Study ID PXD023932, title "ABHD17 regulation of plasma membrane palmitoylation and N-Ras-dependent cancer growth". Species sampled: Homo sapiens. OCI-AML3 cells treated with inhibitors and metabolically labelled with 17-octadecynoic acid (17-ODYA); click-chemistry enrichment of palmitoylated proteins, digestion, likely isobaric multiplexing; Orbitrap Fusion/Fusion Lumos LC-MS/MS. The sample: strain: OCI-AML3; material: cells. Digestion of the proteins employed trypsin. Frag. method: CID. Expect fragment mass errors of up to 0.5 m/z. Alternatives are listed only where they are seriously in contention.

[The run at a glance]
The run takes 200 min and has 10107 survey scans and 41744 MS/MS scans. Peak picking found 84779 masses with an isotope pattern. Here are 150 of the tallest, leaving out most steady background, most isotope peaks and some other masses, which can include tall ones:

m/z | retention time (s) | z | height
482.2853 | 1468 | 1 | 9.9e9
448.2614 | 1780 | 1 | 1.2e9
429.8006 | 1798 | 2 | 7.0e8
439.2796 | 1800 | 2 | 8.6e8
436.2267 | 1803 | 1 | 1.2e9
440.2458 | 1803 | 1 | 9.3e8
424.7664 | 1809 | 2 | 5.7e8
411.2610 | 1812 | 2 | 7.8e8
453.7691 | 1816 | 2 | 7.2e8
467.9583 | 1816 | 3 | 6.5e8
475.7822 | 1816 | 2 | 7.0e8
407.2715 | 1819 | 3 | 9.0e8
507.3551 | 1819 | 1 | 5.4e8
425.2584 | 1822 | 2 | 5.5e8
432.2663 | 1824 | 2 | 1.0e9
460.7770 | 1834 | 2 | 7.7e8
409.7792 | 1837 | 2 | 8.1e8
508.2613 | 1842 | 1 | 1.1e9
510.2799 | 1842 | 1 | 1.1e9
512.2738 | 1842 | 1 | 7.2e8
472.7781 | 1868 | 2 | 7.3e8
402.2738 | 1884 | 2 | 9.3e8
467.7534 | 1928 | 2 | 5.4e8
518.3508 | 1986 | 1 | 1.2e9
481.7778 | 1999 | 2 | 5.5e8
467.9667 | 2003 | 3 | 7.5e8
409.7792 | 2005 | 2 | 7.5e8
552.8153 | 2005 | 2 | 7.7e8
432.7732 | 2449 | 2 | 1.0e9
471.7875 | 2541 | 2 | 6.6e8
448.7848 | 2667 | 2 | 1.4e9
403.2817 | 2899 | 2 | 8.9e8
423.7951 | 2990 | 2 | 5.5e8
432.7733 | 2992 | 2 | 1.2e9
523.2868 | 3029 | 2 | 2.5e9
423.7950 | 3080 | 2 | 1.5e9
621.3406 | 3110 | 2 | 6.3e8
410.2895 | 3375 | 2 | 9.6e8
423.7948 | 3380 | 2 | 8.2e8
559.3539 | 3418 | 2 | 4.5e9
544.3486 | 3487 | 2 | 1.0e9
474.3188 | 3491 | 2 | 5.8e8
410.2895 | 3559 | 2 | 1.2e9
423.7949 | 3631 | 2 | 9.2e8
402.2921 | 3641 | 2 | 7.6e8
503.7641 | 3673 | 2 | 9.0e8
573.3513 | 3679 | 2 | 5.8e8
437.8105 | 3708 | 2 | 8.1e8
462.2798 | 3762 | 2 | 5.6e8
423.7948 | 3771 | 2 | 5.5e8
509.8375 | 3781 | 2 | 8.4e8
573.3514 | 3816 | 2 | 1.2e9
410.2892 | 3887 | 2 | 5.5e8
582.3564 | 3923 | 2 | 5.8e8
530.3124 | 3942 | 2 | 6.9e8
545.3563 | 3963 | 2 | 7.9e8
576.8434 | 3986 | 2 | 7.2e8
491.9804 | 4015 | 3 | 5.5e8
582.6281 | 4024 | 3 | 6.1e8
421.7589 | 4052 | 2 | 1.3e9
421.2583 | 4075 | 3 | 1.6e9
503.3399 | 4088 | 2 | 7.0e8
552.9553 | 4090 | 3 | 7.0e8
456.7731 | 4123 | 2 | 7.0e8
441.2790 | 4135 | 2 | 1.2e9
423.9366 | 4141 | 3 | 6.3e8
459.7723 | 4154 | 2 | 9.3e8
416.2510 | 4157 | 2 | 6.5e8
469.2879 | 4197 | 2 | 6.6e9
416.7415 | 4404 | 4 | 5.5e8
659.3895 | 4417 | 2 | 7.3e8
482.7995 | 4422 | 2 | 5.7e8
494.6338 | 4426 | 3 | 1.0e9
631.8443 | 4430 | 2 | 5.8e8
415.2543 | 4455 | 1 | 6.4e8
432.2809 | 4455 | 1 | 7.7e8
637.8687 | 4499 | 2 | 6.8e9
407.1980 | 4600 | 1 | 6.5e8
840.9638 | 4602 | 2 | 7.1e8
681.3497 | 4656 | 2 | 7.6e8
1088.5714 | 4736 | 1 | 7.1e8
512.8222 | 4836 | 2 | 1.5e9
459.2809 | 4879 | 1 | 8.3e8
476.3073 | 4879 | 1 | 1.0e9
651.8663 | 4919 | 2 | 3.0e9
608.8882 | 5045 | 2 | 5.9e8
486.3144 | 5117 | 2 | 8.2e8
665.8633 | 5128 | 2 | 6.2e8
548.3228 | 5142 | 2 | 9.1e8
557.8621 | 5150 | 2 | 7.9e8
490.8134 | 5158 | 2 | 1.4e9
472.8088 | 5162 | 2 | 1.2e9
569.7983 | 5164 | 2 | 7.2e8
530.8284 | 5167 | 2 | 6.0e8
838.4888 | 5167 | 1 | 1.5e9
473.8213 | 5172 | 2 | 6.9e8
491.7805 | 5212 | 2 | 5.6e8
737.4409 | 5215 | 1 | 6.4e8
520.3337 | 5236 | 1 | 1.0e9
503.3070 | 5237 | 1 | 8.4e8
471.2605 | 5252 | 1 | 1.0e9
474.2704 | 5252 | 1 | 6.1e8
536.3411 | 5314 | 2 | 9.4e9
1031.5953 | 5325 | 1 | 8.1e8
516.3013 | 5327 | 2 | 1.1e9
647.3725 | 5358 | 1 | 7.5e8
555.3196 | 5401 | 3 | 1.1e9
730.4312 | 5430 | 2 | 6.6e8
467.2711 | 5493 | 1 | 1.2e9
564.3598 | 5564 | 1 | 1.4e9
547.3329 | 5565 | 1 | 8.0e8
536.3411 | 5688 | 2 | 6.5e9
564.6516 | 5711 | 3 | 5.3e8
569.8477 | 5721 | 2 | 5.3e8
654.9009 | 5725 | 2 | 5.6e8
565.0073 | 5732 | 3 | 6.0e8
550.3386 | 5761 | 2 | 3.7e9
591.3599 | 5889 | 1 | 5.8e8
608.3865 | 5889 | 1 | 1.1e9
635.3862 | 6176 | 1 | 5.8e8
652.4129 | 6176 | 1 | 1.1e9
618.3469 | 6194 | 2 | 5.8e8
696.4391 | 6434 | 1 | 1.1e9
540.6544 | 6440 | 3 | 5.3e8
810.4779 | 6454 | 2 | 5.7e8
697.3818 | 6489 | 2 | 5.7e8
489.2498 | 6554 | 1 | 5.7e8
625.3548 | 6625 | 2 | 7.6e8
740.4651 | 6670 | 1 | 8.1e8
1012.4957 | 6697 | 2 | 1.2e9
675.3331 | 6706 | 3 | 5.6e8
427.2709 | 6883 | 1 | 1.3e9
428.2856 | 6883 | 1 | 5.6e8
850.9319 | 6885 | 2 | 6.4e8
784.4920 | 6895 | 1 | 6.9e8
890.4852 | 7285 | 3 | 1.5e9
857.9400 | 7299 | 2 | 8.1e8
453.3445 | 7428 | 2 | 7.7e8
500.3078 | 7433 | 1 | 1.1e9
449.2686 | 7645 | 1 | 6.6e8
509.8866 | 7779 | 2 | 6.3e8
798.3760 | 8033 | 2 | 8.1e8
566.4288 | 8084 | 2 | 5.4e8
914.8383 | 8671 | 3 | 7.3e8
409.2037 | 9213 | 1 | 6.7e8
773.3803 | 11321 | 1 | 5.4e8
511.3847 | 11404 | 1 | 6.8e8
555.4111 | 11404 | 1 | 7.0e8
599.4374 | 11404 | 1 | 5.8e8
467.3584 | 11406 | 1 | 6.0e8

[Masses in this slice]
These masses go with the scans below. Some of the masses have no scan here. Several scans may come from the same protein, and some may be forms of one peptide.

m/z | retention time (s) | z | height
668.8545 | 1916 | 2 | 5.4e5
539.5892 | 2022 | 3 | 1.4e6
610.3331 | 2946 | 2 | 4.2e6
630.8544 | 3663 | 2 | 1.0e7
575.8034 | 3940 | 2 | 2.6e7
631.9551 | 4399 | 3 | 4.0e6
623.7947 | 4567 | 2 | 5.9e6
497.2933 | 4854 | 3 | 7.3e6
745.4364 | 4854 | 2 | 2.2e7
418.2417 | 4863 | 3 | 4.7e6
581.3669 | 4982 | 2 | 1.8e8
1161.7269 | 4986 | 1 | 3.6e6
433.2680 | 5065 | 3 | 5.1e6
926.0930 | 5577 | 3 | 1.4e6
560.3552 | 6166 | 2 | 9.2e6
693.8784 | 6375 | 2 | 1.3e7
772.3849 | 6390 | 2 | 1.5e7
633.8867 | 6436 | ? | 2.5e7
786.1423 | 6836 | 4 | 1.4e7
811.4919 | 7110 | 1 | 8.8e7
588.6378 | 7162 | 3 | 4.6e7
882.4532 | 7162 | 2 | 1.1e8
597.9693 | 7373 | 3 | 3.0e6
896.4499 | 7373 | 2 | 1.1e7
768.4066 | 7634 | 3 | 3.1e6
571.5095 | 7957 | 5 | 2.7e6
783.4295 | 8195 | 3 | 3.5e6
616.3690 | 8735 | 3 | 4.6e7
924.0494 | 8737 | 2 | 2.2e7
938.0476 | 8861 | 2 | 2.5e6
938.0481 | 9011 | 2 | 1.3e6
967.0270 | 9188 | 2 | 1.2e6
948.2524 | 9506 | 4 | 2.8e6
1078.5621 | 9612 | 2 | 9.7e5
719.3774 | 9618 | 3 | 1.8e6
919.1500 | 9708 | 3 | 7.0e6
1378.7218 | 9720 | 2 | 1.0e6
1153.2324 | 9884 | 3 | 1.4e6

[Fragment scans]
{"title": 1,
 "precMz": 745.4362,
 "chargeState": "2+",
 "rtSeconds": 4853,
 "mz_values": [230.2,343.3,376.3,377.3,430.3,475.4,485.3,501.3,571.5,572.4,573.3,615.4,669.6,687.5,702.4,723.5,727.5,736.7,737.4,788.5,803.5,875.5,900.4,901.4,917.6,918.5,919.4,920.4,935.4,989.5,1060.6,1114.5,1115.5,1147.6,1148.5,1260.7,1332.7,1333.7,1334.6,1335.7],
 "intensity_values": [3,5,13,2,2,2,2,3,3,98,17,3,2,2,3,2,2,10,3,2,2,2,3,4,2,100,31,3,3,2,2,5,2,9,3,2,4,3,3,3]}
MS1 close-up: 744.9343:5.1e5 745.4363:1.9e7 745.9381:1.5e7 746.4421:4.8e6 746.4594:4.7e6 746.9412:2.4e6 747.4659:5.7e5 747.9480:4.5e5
Peak labels:
y1 +K(+229.16)	376.3
y2 +V	475.4
y3 +P	572.4
y4 +D	687.5
y6 +ST	875.5
y7 +N	989.5
y8 +A	1060.6
y9 +S	1147.6
b1 +(+229.16)-I	343.3
b2 +S	430.3
b3 +A	501.3
b4 +N	615.4
b5 +S	702.4
b6 +T	803.5
b7 +D	918.5
b9 +PV	1114.5
b7-H2O	900.4
b7-NH3	901.4
p-H2O²⁺	736.7
y1 iso1	377.3
y3 iso1	573.3
b7 iso1	919.4
b9 iso1	1115.5
y9 iso1	1148.5
Sequence: (+229.16)-ISANSTDPVK(+229.16) (secure)
Source protein: Low affinity immunoglobulin gamma Fc region receptor II-a (FCGR2A, P12318) (or a close relative)

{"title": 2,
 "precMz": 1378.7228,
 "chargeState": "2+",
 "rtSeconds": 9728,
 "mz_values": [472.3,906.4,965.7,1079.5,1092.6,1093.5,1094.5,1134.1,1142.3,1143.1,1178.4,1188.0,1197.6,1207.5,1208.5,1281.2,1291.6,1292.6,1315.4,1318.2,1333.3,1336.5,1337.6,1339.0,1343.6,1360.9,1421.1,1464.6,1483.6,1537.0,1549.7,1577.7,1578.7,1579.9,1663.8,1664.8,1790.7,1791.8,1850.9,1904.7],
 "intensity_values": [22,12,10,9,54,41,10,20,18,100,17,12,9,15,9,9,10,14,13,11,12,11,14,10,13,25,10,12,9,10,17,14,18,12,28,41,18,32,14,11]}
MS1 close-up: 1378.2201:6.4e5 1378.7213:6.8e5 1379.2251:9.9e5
Peak labels:
y8	906.4
y10 +SV	1092.6
y11 +D	1207.5
y12 +E	1336.5
y13 +Q	1464.6
y14 +L	1577.7
y16 +NV	1790.7
b2 +(+229.16)-LE	472.3
b7	1079.5
b9 +VL	1291.6
b12 +QED	1663.8
y10 iso1	1093.5
y11 iso1	1208.5
Sequence: (+229.16)-LEPPWINVLQEDSVTLTC(+57.02)QGAR isolated at M+1 (favoured); or (+229.16)-LEPPWINVLQ(+0.98)EDSVTLTC(+57.02)QGAR (outside chance)
Either deamidation, or the instrument picked a heavier isotope.
Source protein: Low affinity immunoglobulin gamma Fc region receptor II-a (FCGR2A, P12318)

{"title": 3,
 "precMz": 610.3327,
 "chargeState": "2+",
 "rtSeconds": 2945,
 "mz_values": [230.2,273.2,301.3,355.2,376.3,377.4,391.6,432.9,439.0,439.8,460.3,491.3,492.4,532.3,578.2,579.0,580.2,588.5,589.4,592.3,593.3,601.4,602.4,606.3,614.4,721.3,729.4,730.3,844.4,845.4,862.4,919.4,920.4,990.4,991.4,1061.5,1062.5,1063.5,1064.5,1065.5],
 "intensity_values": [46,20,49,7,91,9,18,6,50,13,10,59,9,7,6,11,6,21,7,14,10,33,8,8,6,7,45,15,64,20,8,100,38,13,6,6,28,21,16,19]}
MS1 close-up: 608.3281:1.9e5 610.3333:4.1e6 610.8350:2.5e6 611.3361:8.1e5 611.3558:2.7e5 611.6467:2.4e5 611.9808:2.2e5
Peak labels:
y1 +K(+229.16)	376.3
y2 +D	491.3
y3 +D	606.3
y4 +D	721.3
y6 +PT	919.4
y6²⁺	460.3
b1 +(+229.16)-A	301.3
b4 +PTD	614.4
b5 +D	729.4
b6 +D	844.4
a1	273.2
p-H2O²⁺	601.4
y1 iso1	377.4
y2 iso1	492.4
b5 iso1	730.3
b6 iso1	845.4
y6 iso1	920.4
Sequence: (+229.16)-APTDDDK(+229.16) (secure)
Source protein: Low affinity immunoglobulin gamma Fc region receptor II-a (FCGR2A, P12318) (or a close relative)

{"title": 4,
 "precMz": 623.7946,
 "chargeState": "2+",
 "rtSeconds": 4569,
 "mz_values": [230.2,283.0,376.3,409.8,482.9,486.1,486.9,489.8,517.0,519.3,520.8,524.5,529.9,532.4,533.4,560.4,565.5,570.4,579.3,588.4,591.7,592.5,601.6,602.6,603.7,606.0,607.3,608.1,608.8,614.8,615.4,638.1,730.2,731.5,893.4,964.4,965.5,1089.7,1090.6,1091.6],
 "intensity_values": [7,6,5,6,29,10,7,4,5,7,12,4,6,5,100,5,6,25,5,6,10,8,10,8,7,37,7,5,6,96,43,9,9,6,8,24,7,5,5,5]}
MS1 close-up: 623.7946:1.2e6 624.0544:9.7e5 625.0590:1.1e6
Peak labels:
y2 +TY	283.0
y4 +YA	517.0
b5	601.6
b6 +E	730.2
b7 +Y	893.4
b8 +A	964.4
p-H2O²⁺	614.8
b8 iso1	965.5
Sequence: (+229.16)-ADGGAEYATY (favoured)
Source protein: Isoform B of Membrane cofactor protein (CD46, P15529-2) (or a close relative), if the peptide is right

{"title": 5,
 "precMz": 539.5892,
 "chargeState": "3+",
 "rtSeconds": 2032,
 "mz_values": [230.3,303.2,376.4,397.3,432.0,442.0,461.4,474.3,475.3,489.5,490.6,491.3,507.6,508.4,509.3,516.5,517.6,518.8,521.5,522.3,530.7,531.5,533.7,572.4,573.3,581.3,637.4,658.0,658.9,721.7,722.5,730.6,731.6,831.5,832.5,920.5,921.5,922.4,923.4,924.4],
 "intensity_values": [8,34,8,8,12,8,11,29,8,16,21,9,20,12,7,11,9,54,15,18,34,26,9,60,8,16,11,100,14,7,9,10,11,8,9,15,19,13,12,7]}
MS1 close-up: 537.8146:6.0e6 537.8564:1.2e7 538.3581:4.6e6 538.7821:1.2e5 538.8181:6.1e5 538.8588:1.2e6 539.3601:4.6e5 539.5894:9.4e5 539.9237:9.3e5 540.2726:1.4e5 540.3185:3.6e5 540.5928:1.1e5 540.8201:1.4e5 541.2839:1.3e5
Peak labels:
y3 +AGR	303.2
y5 +YD	581.3
y8²⁺ +RQD	490.6
y9²⁺ +Y	572.4
b2 +(+229.16)-DE	474.3
b3 +Y	637.4
b4²⁺ +R	397.3
b5 +Q	921.5
b5²⁺	461.4
b6²⁺ +D	518.8
b8²⁺ +YD	658.0
b10²⁺ +AG	721.7
p-H2O³⁺	533.7
b2 iso1	475.3
b5 iso1	922.4
Sequence: (+229.16)-DEYRQDYDAGR (secure)
Source protein: Nuclear cap-binding protein subunit 2 (NCBP2, P52298)

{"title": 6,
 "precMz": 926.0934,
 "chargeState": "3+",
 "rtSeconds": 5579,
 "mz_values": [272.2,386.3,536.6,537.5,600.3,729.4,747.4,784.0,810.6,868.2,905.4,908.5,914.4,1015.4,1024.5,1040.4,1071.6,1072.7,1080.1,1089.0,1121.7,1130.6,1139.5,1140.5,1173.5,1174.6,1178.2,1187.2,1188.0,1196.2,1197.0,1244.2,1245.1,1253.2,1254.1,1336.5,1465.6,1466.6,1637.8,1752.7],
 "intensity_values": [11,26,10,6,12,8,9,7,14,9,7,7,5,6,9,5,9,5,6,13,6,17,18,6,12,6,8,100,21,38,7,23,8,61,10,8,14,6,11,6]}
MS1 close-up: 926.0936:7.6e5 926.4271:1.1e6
Peak labels:
y2 +PR	272.2
y3 +N	386.3
y6 +M(+15.99)TL	747.4
y9 +GGY	1024.5
y10 +D	1139.5
b8	1173.5
b9 +Y	1336.5
b10 +E	1465.6
b11²⁺ +T	784.0
b12 +A	1637.8
b13 +D	1752.7
b14²⁺ +G	905.4
b19²⁺	1196.2
b20²⁺ +N	1253.2
b7-H2O	1040.4
b12-H2O²⁺	810.6
b13-H2O²⁺	868.2
b18-H2O²⁺	1130.6
b19-H2O²⁺	1187.2
b20-H2O²⁺	1244.2
y5 or b3	600.3
y19²⁺ or b17²⁺	1089.0
y10 iso1	1140.5
b8 iso1	1174.6
b10 iso1	1466.6
Sequence: (+229.16)-QLEETNNDYETADGGYM(+15.99)TLNPR (probable)
Source protein: Low affinity immunoglobulin gamma Fc region receptor II-a (FCGR2A, P12318)

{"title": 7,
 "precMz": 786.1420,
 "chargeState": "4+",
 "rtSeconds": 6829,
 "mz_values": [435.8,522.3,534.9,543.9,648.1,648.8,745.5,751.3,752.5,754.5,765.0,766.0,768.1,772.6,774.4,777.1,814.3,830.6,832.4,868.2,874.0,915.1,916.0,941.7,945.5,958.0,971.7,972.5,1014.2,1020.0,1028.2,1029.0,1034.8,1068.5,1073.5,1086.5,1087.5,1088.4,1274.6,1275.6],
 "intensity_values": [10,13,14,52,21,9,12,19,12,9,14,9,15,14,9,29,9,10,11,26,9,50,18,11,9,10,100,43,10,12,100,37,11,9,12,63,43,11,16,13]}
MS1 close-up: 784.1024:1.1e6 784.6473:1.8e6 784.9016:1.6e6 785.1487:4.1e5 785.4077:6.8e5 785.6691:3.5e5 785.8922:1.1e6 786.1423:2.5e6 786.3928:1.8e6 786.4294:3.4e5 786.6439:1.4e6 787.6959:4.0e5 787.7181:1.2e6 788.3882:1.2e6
Peak labels:
y4	522.3
y6 +TQ	751.3
y9 +PTH	1086.5
y9²⁺	543.9
y15²⁺	868.2
y16²⁺ +F	941.7
y17²⁺ +W	1034.8
b5	745.5
b6 +S	832.4
b7 +I	945.5
b8 +Q	1073.5
b11²⁺ +WFH	772.6
b14²⁺ +NGN	915.1
b15²⁺ +L	971.7
b16²⁺ +I	1028.2
b21³⁺	874.0
y9-H2O	1068.5
b6-H2O	814.3
y6 iso1	752.5
y9 iso1	1087.5
Sequence: (+229.16)-SPESDSIQWFHNGNLIPTHTQPSYR isolated at M+1 (secure)
Source protein: Low affinity immunoglobulin gamma Fc region receptor II-a (FCGR2A, P12318) (or a close relative)

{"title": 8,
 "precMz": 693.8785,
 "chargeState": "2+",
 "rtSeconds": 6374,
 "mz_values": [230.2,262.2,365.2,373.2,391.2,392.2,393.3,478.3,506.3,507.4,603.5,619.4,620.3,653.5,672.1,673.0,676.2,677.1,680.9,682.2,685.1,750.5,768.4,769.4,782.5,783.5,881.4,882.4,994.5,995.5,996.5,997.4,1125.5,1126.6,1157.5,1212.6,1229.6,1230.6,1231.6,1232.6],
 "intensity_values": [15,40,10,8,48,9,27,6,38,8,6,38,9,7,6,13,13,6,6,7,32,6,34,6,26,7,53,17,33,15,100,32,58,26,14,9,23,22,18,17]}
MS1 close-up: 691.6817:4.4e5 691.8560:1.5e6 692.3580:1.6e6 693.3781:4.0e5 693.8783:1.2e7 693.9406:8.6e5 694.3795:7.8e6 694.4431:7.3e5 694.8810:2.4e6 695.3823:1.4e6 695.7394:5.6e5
Peak labels:
y2 +SR	262.2
y3 +E	391.2
y6 +YVD	768.4
y7 +I	881.4
y8 +L	994.5
b1 +(+229.16)-Y	393.3
b3 +LI	619.4
b4 +Y	782.5
b6 +VD	996.5
b7 +E	1125.5
b8 +S	1212.6
y3-H2O	373.2
y6-H2O	750.5
a1	365.2
a2	478.3
b2 or y4	506.3
p-H2O²⁺	685.1
y3 iso1	392.2
b3 iso1	620.3
y6 iso1	769.4
b4 iso1	783.5
y7 iso1	882.4
y8 iso1	995.5
b6 iso1	997.4
b7 iso1	1126.6
Sequence: (+229.16)-YLIYVDESR (secure)
Source protein: Integrin beta-2 (ITGB2, P05107)

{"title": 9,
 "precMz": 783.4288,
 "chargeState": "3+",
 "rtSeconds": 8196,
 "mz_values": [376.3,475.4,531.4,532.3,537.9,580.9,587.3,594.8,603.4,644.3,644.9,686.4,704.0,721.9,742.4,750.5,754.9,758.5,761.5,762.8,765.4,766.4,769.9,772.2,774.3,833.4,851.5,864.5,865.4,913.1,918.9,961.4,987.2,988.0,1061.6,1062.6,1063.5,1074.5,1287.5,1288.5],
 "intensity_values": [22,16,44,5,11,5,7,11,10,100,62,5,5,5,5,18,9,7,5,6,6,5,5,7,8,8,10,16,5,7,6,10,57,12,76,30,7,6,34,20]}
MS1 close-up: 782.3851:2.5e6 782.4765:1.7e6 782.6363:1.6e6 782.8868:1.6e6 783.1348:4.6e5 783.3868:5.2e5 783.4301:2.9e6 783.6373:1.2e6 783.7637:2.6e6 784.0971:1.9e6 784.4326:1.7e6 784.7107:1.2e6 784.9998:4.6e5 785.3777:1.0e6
Peak labels:
y1 +K(+229.16)	376.3
y2 +V	475.4
y3 +Q	603.4
y4 +F	750.5
y5 +T	851.5
y7 +PI	1061.6
y7²⁺	531.4
y8²⁺ +V	580.9
y11²⁺ +QIN	758.5
b7	961.4
b8 +I	1074.5
b8²⁺	537.9
b9²⁺ +N	594.8
b10 +V	1287.5
b10²⁺	644.3
b16²⁺	987.2
b14-H2O²⁺	864.5
y7 iso1	1062.6
b10 iso1	1288.5
Sequence: (+229.16)-GDC(+57.02)DGVQINVPITFQVK(+229.16) (secure)
Source protein: Integrin beta-2 (ITGB2, P05107)

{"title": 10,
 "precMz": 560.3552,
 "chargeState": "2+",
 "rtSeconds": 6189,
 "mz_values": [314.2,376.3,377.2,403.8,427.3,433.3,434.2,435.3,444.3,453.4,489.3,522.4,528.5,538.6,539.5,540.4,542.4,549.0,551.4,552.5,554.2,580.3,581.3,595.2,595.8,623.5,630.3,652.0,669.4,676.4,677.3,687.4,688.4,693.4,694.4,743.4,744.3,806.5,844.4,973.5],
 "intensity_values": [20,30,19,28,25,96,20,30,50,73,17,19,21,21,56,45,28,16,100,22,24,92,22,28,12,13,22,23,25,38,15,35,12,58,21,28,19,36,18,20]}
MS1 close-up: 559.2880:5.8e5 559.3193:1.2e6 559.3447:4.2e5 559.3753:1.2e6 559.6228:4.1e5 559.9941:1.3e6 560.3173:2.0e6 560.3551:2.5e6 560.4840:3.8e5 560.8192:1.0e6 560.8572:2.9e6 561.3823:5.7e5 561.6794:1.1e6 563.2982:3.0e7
Peak labels: -
Sequence: no reliable match

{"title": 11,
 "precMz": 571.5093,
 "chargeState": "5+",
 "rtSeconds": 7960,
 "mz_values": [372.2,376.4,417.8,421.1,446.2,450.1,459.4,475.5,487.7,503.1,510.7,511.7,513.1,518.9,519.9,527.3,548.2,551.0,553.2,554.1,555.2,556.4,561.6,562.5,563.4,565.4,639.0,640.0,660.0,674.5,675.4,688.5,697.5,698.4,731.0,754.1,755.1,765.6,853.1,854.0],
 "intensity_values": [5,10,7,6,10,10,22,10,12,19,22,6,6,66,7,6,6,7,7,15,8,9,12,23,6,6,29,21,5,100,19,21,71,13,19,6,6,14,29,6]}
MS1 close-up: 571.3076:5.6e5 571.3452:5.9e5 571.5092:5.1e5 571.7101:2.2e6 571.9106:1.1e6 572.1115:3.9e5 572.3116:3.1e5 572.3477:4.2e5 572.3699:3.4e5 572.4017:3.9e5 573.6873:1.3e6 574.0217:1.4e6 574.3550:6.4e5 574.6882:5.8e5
Peak labels:
y1 +K(+229.16)	376.4
y5²⁺	417.8
y6²⁺ +D	475.5
y7²⁺ +S	518.9
y10²⁺ +S(+27.99)EL	697.5
y11²⁺ +L	754.1
y11³⁺	503.1
b10²⁺	639.0
b11²⁺ +A	674.5
b12²⁺ +L	731.0
b14²⁺ +S(+27.99)E	853.1
a2	372.2
Sequence: (+229.16)-AVEHLDDLPGALS(+27.99)ELSDLHAHK(+229.16) (probable)
Source protein: Hemoglobin subunit alpha (HBA, P01966, Bos taurus) (or a close relative), a common contaminant

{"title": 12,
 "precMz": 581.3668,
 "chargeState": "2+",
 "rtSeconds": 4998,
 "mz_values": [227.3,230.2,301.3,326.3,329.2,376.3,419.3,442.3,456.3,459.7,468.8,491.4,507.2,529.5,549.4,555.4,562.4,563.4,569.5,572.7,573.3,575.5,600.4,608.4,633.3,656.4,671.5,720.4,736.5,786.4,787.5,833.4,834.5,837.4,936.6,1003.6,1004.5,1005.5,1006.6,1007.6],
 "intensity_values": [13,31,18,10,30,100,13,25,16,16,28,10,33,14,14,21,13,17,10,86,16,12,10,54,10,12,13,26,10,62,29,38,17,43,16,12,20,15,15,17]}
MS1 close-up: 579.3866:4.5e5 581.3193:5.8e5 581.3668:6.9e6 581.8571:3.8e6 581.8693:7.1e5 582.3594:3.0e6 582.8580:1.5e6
Peak labels:
y1 +K(+229.16)	376.3
y2 +D	491.4
y3 +A	562.4
y4 +A	633.3
y5 +S	720.4
y6 +L	833.4
b1 +(+229.16)-V	329.2
b2 +L	442.3
b4 +SA	600.4
b5 +A	671.5
b6 +D	786.4
a1	301.3
p-H2O²⁺	572.7
b6 iso1	787.5
y6 iso1	834.5
Sequence: (+229.16)-VLSAADK(+229.16) (secure)
Source protein: Hemoglobin subunit alpha (HBA, P01966, Bos taurus) (or a close relative), a common contaminant

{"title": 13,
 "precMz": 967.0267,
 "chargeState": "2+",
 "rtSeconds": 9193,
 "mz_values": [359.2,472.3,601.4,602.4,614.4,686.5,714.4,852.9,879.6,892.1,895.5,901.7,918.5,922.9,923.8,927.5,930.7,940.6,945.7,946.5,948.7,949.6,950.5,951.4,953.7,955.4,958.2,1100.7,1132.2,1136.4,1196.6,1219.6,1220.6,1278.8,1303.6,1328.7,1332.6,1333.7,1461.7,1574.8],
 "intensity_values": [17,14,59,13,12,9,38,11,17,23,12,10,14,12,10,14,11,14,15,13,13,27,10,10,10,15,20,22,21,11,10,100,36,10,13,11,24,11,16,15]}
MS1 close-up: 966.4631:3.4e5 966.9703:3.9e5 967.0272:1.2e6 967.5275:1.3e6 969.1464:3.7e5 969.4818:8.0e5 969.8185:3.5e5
Peak labels:
y11	1219.6
y12 +L	1332.6
y13 +E	1461.7
y14 +I	1574.8
b1 +(+229.16)-E	359.2
b2 +I	472.3
b3 +E	601.4
b4 +L	714.4
b7 +PSG	955.4
b9 +QL	1196.6
a4	686.5
a7	927.5
p-H2O²⁺	958.2
b3 iso1	602.4
y11 iso1	1220.6
y12 iso1	1333.7
Sequence: (+229.16)-EIELPSGQLMGLFNR (probable)
Source protein: RNA cytidine acetyltransferase (NAT10, Q9H0A0)

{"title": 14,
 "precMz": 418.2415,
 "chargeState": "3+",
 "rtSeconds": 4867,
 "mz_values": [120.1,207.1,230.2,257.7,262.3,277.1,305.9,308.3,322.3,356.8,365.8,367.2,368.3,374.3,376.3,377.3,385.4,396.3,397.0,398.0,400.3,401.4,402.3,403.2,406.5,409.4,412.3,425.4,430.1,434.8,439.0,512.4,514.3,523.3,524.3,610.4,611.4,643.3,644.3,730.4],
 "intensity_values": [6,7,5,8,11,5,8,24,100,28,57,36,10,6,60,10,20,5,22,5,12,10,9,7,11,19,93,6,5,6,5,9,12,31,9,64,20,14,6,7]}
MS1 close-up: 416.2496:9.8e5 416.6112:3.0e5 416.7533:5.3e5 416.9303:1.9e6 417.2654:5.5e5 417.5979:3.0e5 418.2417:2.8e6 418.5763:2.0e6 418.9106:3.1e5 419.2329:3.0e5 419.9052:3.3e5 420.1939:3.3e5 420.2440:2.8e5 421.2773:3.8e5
Peak labels: -
Sequence: unknown

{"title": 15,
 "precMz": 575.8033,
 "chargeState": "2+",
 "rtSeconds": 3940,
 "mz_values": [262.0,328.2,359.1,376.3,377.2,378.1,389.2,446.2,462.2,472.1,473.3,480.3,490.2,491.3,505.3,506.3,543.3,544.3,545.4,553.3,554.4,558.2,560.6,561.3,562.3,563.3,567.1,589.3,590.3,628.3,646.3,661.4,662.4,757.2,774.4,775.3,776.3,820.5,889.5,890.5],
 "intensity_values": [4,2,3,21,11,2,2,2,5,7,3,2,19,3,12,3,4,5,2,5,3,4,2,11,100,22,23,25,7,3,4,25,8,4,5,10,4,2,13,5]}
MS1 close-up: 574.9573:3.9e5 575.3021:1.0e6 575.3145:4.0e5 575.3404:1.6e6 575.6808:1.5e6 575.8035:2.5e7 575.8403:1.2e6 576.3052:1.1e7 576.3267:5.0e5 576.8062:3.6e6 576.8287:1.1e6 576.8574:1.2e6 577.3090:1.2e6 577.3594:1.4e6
Peak labels:
y1 +K(+229.16)	376.3
y2 +E	505.3
y3 +G	562.3
y4 +V	661.4
y5 +L	774.4
y6 +D	889.5
b2 +TC(+57.02)	262.0
b4 +DL	490.2
b5 +V	589.3
b6 +G	646.3
b7 +E	775.3
y3-H2O	544.3
b3-H2O	359.1
b4-H2O	472.1
b6-H2O	628.3
b7-H2O	757.2
a4	462.2
a5	561.3
p-H2O²⁺	567.1
b4-H2O iso1	473.3
b4 iso1	491.3
y2 iso1	506.3
y3 iso1	563.3
b5 iso1	590.3
y4 iso1	662.4
b7 iso1	776.3
y6 iso1	890.5
Sequence: TC(+57.02)DLVGEK(+229.16) (secure)
Source protein: Cation-dependent mannose-6-phosphate receptor (M6PR, P20645)

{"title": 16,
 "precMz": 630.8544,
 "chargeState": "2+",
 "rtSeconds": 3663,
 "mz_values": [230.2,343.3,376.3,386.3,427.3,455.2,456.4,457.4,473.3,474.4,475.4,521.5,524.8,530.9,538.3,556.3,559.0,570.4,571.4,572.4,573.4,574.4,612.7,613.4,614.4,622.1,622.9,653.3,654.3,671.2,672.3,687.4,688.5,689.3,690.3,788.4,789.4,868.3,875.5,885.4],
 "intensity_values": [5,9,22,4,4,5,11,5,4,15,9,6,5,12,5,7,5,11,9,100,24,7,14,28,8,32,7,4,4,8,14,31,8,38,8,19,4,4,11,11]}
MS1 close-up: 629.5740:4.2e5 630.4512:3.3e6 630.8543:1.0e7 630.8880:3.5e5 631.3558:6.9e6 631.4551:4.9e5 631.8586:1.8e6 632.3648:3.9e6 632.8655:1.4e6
Against scan 1, this peptide measures about 229.16 Da lighter. Shared peaks include that scan's y1, y3, y4 and y6. Moved by the same mass: that scan's b4 to 386.3, b5 to 473.3, b7 to 689.3, b9 to 885.4.
Peak labels:
y1 +K(+229.16)	376.3
y3 +PV	572.4
y4 +D	687.4
y5 +T	788.4
y6 +S	875.5
y8²⁺ +AN	530.9
b4	386.3
b5 +S	473.3
b7 +TD	689.3
b9 +PV	885.4
b5-H2O	455.2
b6-H2O	556.3
b7-H2O	671.2
b7-NH3	672.3
b9-NH3	868.3
p-H2O²⁺	622.1
y3 iso1	573.4
y4 iso1	688.5
b7 iso1	690.3
y5 iso1	789.4
Sequence: ISANSTDPVK(+229.16) (secure)
Source protein: Low affinity immunoglobulin gamma Fc region receptor II-a (FCGR2A, P12318) (or a close relative)

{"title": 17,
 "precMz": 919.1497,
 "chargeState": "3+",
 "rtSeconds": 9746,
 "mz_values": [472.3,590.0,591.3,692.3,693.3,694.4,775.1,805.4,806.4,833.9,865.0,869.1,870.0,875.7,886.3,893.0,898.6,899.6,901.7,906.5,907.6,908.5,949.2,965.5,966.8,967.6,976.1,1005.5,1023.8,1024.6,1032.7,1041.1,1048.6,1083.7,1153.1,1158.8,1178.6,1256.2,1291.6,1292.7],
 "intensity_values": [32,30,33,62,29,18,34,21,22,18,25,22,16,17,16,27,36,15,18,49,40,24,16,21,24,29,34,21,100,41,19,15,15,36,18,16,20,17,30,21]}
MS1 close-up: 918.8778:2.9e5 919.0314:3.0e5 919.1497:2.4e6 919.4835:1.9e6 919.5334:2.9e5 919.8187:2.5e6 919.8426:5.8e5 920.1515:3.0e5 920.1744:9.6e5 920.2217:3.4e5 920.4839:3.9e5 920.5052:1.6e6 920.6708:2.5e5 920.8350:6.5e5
Peak labels:
y5	591.3
y6 +T	692.3
y7 +L	805.4
y8 +T	906.5
y9 +V	1005.5
b2 +(+229.16)-LE	472.3
b6	965.5
b8 +NV	1178.6
b8²⁺	590.0
b11²⁺ +LQE	775.1
b15²⁺	976.1
b16²⁺ +L	1032.7
b16-H2O²⁺	1023.8
b9 or b21²⁺	1291.6
y6 iso1	693.3
Sequence: (+229.16)-LEPPWINVLQEDSVTLTC(+57.02)QGAR (probable)
Source protein: Low affinity immunoglobulin gamma Fc region receptor II-a (FCGR2A, P12318)

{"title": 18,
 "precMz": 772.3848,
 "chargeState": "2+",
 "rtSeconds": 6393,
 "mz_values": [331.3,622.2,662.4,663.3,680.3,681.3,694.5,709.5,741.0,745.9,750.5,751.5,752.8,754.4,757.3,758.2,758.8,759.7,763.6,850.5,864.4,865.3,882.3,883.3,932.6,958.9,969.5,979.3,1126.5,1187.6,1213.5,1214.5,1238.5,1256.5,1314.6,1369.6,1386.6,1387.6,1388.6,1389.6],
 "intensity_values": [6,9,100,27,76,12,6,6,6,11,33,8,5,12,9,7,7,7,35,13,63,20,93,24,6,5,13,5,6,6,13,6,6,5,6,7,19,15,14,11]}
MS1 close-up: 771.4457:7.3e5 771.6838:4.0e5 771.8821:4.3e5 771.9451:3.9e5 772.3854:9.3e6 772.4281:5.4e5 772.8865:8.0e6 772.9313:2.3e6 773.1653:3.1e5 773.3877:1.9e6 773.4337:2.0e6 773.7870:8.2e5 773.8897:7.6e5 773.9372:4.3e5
Peak labels:
y5	662.4
y7 +SD	864.4
y8 +D	979.3
y9 +F	1126.5
y10 +S	1213.5
b1 +(+229.16)-T	331.3
b4 +SFD	680.3
b6 +SD	882.3
b7 +S	969.5
b9 +WT	1256.5
b10 +L	1369.6
b9-H2O	1238.5
p-H2O²⁺	763.6
y5 iso1	663.3
b4 iso1	681.3
y7 iso1	865.3
b6 iso1	883.3
y10 iso1	1214.5
Sequence: (+229.16)-TSFDSDSWTLR (secure)
Source protein: T-lymphocyte activation antigen CD86 (CD86, P42081)

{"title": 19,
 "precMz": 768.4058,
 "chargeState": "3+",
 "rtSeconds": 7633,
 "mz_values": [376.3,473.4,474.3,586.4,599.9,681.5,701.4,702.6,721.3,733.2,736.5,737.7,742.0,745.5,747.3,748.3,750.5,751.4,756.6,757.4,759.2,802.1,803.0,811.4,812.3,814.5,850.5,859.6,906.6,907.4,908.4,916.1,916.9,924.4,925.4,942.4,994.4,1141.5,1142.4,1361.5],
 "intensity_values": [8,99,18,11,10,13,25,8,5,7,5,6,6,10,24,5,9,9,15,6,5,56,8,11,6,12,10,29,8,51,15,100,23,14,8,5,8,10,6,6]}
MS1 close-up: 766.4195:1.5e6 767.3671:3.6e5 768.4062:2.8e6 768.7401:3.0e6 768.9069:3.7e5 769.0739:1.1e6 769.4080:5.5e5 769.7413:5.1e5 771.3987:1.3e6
Peak labels:
y1 +K(+229.16)	376.3
y2 +P	473.4
y3 +L	586.4
y4 +D	701.4
y5 +L	814.5
b4	721.3
b6 +SV	907.4
b7 +S	994.4
b8 +F	1141.5
b9²⁺ +G	599.9
b10 +Y	1361.5
b10²⁺	681.5
b11²⁺ +Q	745.5
b12²⁺ +L	802.1
b13²⁺ +D	859.6
b14²⁺ +L	916.1
b11-H2O²⁺	736.5
b13-H2O²⁺	850.5
y2 iso1	474.3
y4 iso1	702.6
b6 iso1	908.4
b8 iso1	1142.4
Sequence: (+229.16)-M(+15.99)QDTSVSFGYQLDLPK(+229.16) (secure)
Source protein: Mitochondrial import receptor subunit TOM40 homolog (TOMM40, O96008)

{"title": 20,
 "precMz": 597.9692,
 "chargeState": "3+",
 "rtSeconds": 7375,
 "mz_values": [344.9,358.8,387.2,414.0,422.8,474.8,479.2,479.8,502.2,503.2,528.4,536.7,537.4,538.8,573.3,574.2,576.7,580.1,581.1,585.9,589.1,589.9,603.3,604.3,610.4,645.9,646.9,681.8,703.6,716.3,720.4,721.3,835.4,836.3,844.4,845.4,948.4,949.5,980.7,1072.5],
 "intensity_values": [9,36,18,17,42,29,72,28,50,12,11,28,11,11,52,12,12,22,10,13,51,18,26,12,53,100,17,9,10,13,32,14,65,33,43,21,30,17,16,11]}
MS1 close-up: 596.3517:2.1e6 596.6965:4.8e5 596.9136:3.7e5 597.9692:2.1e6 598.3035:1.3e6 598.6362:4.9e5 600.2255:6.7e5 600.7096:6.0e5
Peak labels:
y3 +PS(+27.99)R	387.2
y4 +D	502.2
y5 +A	573.3
y6 +F	720.4
y7 +D	835.4
y8 +I	948.4
y8²⁺	474.8
y9²⁺ +Q	538.8
b4	603.3
b5 +L	716.3
b6 +Q	844.4
b7²⁺ +I	479.2
b8 +D	1072.5
b8²⁺	536.7
b9²⁺ +F	610.4
b10²⁺ +A	645.9
b11²⁺ +D	703.6
y4 iso1	503.2
y5 iso1	574.2
b4 iso1	604.3
y6 iso1	721.3
y7 iso1	836.3
b6 iso1	845.4
y8 iso1	949.5
Sequence: (+229.16)-AMGNLQIDFADPS(+27.99)R (probable)
Source protein: Guanine nucleotide-binding protein G(i) subunit alpha-2 (GNAI2, P04899)

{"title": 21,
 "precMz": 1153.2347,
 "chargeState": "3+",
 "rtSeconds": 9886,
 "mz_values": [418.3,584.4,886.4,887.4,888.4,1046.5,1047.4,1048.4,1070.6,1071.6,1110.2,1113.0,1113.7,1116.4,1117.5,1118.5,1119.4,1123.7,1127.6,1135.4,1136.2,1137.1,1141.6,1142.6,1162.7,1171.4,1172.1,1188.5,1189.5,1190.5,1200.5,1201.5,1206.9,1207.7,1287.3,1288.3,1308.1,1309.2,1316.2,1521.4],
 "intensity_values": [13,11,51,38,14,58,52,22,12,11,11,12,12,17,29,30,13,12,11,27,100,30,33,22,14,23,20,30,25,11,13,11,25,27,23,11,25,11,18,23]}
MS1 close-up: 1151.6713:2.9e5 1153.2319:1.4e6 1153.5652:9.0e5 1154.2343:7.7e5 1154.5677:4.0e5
Peak labels:
y7	886.4
y8 +C(+57.02)	1046.5
y9 +A	1117.5
y10 +A	1188.5
b3 +(+229.16)-QLI	584.4
b8	1070.6
b9 +A	1141.6
b20²⁺	1135.4
b22²⁺ +AA	1206.9
b9-H2O	1123.7
b9 iso1	1142.6
y10 iso1	1189.5
Sequence: (+229.16)-QLISGNLDAPEGGLDAMMQVAAC(+57.02)PEEIGWR (probable)
Source protein: Integrin beta-2 (ITGB2, P05107)

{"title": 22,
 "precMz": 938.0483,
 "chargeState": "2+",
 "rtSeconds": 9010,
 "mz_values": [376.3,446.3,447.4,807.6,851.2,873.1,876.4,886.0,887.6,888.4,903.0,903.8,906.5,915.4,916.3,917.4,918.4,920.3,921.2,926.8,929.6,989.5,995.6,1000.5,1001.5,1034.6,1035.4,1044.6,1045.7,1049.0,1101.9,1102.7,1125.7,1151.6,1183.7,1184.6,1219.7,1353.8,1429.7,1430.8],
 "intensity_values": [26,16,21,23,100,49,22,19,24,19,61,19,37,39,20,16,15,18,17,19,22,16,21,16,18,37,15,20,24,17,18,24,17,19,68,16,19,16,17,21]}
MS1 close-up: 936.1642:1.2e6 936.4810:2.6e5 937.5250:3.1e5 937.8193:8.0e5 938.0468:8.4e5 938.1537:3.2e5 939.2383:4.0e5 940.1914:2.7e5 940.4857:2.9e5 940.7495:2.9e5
Peak labels:
y1 +K(+229.16)	376.3
y2 +A	447.4
y8	1101.9
y11 +EQA	1429.7
b2 +(+229.16)-TD	446.3
b6	887.6
b7 +L	1000.5
Sequence: (+229.16)-TDEQALLSS(+27.99)ILAK(+229.16) (outside chance); or (+229.16)-TDEQALLS(+27.99)SILAK(+229.16) (outside chance)
Same sequence; the site is what is uncertain.
Source protein: Ragulator complex protein LAMTOR1 (LAMTOR1, Q6IAA8), if the peptide is right

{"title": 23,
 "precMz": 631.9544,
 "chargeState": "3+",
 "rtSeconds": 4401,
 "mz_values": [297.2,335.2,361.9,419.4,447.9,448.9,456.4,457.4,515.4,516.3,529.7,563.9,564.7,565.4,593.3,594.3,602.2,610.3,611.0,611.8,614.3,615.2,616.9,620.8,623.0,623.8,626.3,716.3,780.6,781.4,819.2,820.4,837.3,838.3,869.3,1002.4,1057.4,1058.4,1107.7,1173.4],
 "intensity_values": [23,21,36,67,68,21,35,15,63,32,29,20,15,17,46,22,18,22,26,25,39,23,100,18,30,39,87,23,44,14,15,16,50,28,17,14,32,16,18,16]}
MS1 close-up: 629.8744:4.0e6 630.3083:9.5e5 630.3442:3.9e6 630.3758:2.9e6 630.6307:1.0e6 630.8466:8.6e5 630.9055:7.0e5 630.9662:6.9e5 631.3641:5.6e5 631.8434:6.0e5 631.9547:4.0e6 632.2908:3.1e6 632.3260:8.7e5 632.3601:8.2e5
Peak labels:
y2 +C(+57.02)R	335.2
y4 +EE	593.3
y6 +S(+27.99)E	837.3
y8 +GY	1057.4
b2 +(+229.16)-II	456.4
b6²⁺	447.9
b11²⁺	780.6
a3	565.4
b3²⁺ or y4²⁺	297.2
b4²⁺ or y5²⁺	361.9
y6²⁺ or b5²⁺	419.4
b7²⁺ or y8²⁺	529.7
p-H2O³⁺	626.3
y4 iso1	594.3
y6 iso1	838.3
y8 iso1	1058.4
Sequence: (+229.16)-IIHEDGYS(+27.99)EEEC(+57.02)R (uncertain)
Source protein: Guanine nucleotide-binding protein G(i) subunit alpha-2 (GNAI2, P04899), if the peptide is right

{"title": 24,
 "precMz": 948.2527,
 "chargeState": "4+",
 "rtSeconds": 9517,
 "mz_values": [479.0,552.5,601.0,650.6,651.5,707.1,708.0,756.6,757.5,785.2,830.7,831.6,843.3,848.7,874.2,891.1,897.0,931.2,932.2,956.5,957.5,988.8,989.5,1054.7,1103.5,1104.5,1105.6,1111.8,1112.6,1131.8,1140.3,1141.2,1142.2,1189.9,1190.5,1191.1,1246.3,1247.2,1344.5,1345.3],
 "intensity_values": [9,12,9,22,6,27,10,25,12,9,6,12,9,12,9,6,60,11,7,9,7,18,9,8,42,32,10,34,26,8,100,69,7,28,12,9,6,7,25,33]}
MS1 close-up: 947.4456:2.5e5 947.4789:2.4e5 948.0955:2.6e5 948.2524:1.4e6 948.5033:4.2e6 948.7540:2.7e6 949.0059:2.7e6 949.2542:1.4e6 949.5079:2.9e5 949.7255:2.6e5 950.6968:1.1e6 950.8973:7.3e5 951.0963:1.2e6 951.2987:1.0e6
Peak labels:
y16²⁺	830.7
y17²⁺ +S	874.2
y18²⁺ +N	931.2
y19²⁺ +D	988.8
y21²⁺ +DM	1111.8
y22²⁺ +G	1140.3
y23²⁺ +V	1189.9
y24²⁺ +L	1246.3
y26²⁺ +PV	1344.5
y26³⁺	897.0
b7	956.5
b7²⁺	479.0
b8 +F	1103.5
b8²⁺	552.5
b10²⁺ +PV	650.6
b11²⁺ +L	707.1
b13²⁺ +VG	785.2
b5 or b12²⁺	756.6
b8 iso1	1104.5
Sequence: (+229.16)-QLSPTEAFPVLVGDMDNSGSLNAQVIHQLGPGLR (probable)
Source protein: Mitochondrial import receptor subunit TOM40 homolog (TOMM40, O96008)

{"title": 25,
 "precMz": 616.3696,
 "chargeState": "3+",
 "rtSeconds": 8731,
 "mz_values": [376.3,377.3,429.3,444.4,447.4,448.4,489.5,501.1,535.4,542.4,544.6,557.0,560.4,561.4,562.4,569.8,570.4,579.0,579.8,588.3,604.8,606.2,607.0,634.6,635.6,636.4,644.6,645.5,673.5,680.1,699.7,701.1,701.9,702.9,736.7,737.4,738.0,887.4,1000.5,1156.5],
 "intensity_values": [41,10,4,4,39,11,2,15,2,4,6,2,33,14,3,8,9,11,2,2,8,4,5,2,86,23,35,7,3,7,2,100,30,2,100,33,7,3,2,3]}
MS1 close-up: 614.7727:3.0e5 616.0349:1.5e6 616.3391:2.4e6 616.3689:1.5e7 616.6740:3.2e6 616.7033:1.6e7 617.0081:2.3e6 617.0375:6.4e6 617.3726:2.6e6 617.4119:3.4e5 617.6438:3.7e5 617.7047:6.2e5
Peak labels:
y1 +K(+229.16)	376.3
y2 +A	447.4
y3 +L	560.4
y4 +I	673.5
b6	887.4
b6²⁺	444.4
b7 +L	1000.5
b7²⁺	501.1
b8²⁺ +S	544.6
b10²⁺ +SI	644.6
b11²⁺ +L	701.1
b12²⁺ +A	736.7
y3-H2O	542.4
b9-H2O²⁺	579.0
b10-H2O²⁺	635.6
y1 iso1	377.3
y2 iso1	448.4
y3 iso1	561.4
Sequence: (+229.16)-TDEQALLSSILAK(+229.16) (secure)
Source protein: Ragulator complex protein LAMTOR1 (LAMTOR1, Q6IAA8)

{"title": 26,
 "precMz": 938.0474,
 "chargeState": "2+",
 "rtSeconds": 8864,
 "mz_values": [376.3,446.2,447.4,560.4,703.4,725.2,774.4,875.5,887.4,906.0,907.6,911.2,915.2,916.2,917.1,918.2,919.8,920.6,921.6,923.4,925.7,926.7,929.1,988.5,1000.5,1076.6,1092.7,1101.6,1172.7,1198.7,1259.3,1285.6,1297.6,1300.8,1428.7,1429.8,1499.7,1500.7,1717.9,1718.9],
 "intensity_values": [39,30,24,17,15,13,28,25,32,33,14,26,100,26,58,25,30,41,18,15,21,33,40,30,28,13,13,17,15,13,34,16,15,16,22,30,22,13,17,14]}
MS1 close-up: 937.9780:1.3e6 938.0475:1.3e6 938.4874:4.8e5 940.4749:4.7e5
Peak labels:
y1 +K(+229.16)	376.3
y3 +LA	560.4
y6 +SS(+27.99)I	875.5
y7 +L	988.5
y8 +L	1101.6
y9 +A	1172.7
y10 +Q	1300.8
y11 +E	1429.8
b2 +(+229.16)-TD	446.2
b4 +EQ	703.4
b5 +A	774.4
b6 +L	887.4
b7 +L	1000.5
b11	1428.7
b12 +A	1499.7
b10-H2O	1297.6
p-H2O²⁺	929.1
b12 iso1	1500.7
Sequence: (+229.16)-TDEQALLSS(+27.99)ILAK(+229.16) (uncertain); or (+229.16)-TDEQALLS(+27.99)SILAK(+229.16) (uncertain)
Same sequence; the site is what is uncertain.
Source protein: Ragulator complex protein LAMTOR1 (LAMTOR1, Q6IAA8)

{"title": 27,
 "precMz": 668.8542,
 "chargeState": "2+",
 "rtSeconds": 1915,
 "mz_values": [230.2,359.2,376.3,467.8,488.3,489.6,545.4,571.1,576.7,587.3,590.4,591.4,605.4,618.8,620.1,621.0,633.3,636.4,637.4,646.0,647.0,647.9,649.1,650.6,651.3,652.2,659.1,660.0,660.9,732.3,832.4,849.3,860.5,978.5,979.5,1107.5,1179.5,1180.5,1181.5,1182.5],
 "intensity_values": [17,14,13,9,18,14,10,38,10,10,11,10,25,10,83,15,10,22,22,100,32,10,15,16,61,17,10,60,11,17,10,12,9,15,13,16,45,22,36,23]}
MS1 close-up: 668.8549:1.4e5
Peak labels:
y1 +K(+229.16)	376.3
y3 +QT	605.4
y5 +S(+27.99)E	849.3
y6 +E	978.5
b1 +(+229.16)-E	359.2
b2 +E	488.3
b4 +S(+27.99)E	732.3
b5 +Q	860.5
y3-H2O	587.3
y5-NH3 or a5	832.4
p-H2O²⁺	660.0
Sequence: (+229.16)-EES(+27.99)EQTK(+229.16) (probable)
Source protein: T-lymphocyte activation antigen CD86 (CD86, P42081)

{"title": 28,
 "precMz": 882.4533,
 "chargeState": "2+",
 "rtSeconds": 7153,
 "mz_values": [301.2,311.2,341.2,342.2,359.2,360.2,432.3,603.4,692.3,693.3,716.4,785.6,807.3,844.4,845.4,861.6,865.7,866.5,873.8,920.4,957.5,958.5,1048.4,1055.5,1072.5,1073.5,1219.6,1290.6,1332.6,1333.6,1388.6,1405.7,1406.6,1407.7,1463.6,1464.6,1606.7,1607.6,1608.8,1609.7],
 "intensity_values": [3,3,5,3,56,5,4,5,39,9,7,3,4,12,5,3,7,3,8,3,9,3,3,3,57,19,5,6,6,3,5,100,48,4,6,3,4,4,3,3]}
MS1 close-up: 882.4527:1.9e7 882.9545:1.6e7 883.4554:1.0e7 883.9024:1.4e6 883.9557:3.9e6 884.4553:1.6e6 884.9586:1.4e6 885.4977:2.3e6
Compared with scan 20, this peptide measures about 27.99 Da lighter. Shared peaks include that scan's b4, b5, b6 and b8. Shifted by that mass: scan 20's y3 to 359.2, y6 to 692.3, y7 to 807.3, y8 to 920.4.
Peak labels:
y3 +PSR	359.2
y6 +FAD	692.3
y7 +D	807.3
y8 +I	920.4
y9 +Q	1048.4
y12 +GNL	1332.6
y13 +M	1463.6
b1 +(+229.16)-A	301.2
b2 +M	432.3
b4 +GN	603.4
b5 +L	716.4
b6 +Q	844.4
b7 +I	957.5
b8 +D	1072.5
b9 +F	1219.6
b10 +A	1290.6
b11 +D	1405.7
y3-H2O	341.2
b8-NH3	1055.5
b11-NH3	1388.6
p-H2O²⁺	873.8
y3 iso1	360.2
y6 iso1	693.3
b6 iso1	845.4
b7 iso1	958.5
b8 iso1	1073.5
y12 iso1	1333.6
b11 iso1	1406.6
y13 iso1	1464.6
Sequence: (+229.16)-AMGNLQIDFADPSR (secure)
Source protein: Guanine nucleotide-binding protein G(i) subunit alpha-2 (GNAI2, P04899)

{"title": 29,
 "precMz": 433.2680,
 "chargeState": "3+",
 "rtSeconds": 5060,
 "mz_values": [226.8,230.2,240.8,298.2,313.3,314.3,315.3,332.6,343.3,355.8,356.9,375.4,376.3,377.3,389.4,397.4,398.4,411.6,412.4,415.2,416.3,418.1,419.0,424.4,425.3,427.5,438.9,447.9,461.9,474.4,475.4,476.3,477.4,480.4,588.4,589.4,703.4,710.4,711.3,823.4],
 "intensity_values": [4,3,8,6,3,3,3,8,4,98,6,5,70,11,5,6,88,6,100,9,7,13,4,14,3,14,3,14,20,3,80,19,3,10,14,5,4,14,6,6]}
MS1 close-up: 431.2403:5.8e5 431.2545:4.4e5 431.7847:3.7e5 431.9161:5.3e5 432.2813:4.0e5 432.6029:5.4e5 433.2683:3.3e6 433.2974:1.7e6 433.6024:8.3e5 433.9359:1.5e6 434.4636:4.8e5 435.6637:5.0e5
Peak labels:
y1 +K(+229.16)	376.3
y2 +V	475.4
y3 +L	588.4
y4 +D	703.4
b3²⁺ +(+229.16)-HDL	298.2
b4 +D	710.4
b4²⁺	355.8
b5 +L	823.4
b5²⁺	412.4
b6²⁺ +V	461.9
y4-H2O²⁺	343.3
p-H2O³⁺	427.5
y1 iso1	377.3
y2 iso1	476.3
y3 iso1	589.4
b4 iso1	711.3
Sequence: (+229.16)-HDLDLVK(+229.16) (probable)
Source protein: Putative uncharacterized protein MYH16 (MYH16, Q9H6N6)

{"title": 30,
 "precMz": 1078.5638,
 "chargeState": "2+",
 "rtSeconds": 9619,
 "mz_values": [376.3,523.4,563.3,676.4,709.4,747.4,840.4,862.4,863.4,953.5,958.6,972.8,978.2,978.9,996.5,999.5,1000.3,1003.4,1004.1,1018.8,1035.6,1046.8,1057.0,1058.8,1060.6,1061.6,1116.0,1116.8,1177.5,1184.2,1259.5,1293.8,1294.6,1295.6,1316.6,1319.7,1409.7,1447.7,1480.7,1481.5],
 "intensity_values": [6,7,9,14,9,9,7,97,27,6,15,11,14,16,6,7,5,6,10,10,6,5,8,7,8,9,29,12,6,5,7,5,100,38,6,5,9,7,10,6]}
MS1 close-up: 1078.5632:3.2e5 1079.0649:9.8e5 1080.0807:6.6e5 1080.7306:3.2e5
Peak labels:
y1 +K(+229.16)	376.3
y2 +F	523.4
y3 +W	709.4
y4 +M	840.4
y5 +I	953.5
y8 +PDE	1294.6
y9 +D	1409.7
y10 +A	1480.7
b3 +(+229.16)-EFG	563.3
b4 +I	676.4
b5 +A	747.4
b6 +D	862.4
b10	1316.6
b11 +M	1447.7
b6 iso1	863.4
y8 iso1	1295.6
y10 iso1	1481.5
Sequence: (+229.16)-EFGIADPDEIMWFK(+229.16) (secure)
Source protein: Peroxisomal acyl-coenzyme A oxidase 1 (ACOX1, Q15067)

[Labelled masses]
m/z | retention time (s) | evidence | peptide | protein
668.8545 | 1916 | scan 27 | (+229.16)-EES(+27.99)EQTK(+229.16) | CD86
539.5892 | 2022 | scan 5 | (+229.16)-DEYRQDYDAGR | NCBP2
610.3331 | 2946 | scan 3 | (+229.16)-APTDDDK(+229.16) | FCGR2A (or a close relative)
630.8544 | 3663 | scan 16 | ISANSTDPVK(+229.16) | FCGR2A (or a close relative)
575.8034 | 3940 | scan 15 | TC(+57.02)DLVGEK(+229.16) | M6PR
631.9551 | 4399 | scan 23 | (+229.16)-IIHEDGYS(+27.99)EEEC(+57.02)R (uncertain) | GNAI2, if the peptide is right
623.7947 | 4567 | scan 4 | (+229.16)-ADGGAEYATY (uncertain) | CD46 (or a close relative), if the peptide is right
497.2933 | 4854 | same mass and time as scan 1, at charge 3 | (+229.16)-ISANSTDPVK(+229.16) | FCGR2A (or a close relative)
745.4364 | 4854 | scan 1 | (+229.16)-ISANSTDPVK(+229.16) | FCGR2A (or a close relative)
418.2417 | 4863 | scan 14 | no label | -
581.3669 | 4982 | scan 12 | (+229.16)-VLSAADK(+229.16) | HBA of Bos taurus (or a close relative), a contaminant
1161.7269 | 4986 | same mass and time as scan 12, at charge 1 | (+229.16)-VLSAADK(+229.16) | HBA of Bos taurus (or a close relative), a contaminant
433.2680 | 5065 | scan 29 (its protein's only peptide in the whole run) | (+229.16)-HDLDLVK(+229.16) | MYH16 (rests on one peptide)
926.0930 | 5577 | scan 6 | (+229.16)-QLEETNNDYETADGGYM(+15.99)TLNPR | FCGR2A
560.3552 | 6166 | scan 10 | no label | -
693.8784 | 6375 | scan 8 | (+229.16)-YLIYVDESR | ITGB2
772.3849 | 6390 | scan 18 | (+229.16)-TSFDSDSWTLR | CD86
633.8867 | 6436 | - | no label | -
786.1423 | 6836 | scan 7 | (+229.16)-SPESDSIQWFHNGNLIPTHTQPSYR isolated at M+1 | FCGR2A (or a close relative)
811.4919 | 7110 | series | likely a PEG-type polymer or detergent, one of a series with steps of C2H4O | -
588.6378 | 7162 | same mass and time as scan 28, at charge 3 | (+229.16)-AMGNLQIDFADPSR | GNAI2
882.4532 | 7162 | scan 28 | (+229.16)-AMGNLQIDFADPSR | GNAI2
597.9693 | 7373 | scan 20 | (+229.16)-AMGNLQIDFADPS(+27.99)R | GNAI2
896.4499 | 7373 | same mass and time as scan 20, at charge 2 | (+229.16)-AMGNLQIDFADPS(+27.99)R | GNAI2
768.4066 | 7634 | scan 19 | (+229.16)-M(+15.99)QDTSVSFGYQLDLPK(+229.16) | TOMM40
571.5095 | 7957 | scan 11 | (+229.16)-AVEHLDDLPGALS(+27.99)ELSDLHAHK(+229.16) | HBA of Bos taurus (or a close relative), a contaminant
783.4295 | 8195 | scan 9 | (+229.16)-GDC(+57.02)DGVQINVPITFQVK(+229.16) | ITGB2
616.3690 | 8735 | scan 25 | (+229.16)-TDEQALLSSILAK(+229.16) | LAMTOR1
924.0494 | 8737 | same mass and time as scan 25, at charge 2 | (+229.16)-TDEQALLSSILAK(+229.16) | LAMTOR1
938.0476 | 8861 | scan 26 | (+229.16)-TDEQALLSS(+27.99)ILAK(+229.16) (site uncertain) | LAMTOR1
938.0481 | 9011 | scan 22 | (+229.16)-TDEQALLSS(+27.99)ILAK(+229.16) (only a guess) | LAMTOR1, if the peptide is right
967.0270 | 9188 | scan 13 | (+229.16)-EIELPSGQLMGLFNR | NAT10
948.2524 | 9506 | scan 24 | (+229.16)-QLSPTEAFPVLVGDMDNSGSLNAQVIHQLGPGLR | TOMM40
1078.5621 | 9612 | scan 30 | (+229.16)-EFGIADPDEIMWFK(+229.16) | ACOX1
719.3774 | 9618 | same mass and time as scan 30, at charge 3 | (+229.16)-EFGIADPDEIMWFK(+229.16) | ACOX1
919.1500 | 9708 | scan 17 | (+229.16)-LEPPWINVLQEDSVTLTC(+57.02)QGAR | FCGR2A
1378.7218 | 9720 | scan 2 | (+229.16)-LEPPWINVLQEDSVTLTC(+57.02)QGAR isolated at M+1 (uncertain) | FCGR2A
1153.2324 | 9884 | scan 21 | (+229.16)-QLISGNLDAPEGGLDAMMQVAAC(+57.02)PEEIGWR | ITGB2

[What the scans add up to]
- Scans 1, 2, 3, 6, 7, 16 and 17: 5 peptides of Low affinity immunoglobulin gamma Fc region receptor II-a (FCGR2A, P12318). These scans cover residues 45-91, 246-255 and 273-301 of its 317 residues. 3 of the peptides could also come from a close relative.
- Scans 8, 9 and 21: 3 peptides of Integrin beta-2 (ITGB2, P05107). These scans cover residues 224-253, 398-414 and 685-693 of its 769 residues.
- Scans 11 and 12: 2 peptides of Hemoglobin subunit alpha (HBA, P01966, Bos taurus), a common contaminant. These scans cover residues 2-8 and 70-91 of its 142 residues.
- Scans 18 and 27: 2 peptides of T-lymphocyte activation antigen CD86 (CD86, P42081). These scans cover residues 86-96 and 290-296 of its 329 residues.
- Scans 19 and 24: 2 peptides of Mitochondrial import receptor subunit TOM40 homolog (TOMM40, O96008). These scans cover residues 140-173 and 294-309 of its 361 residues.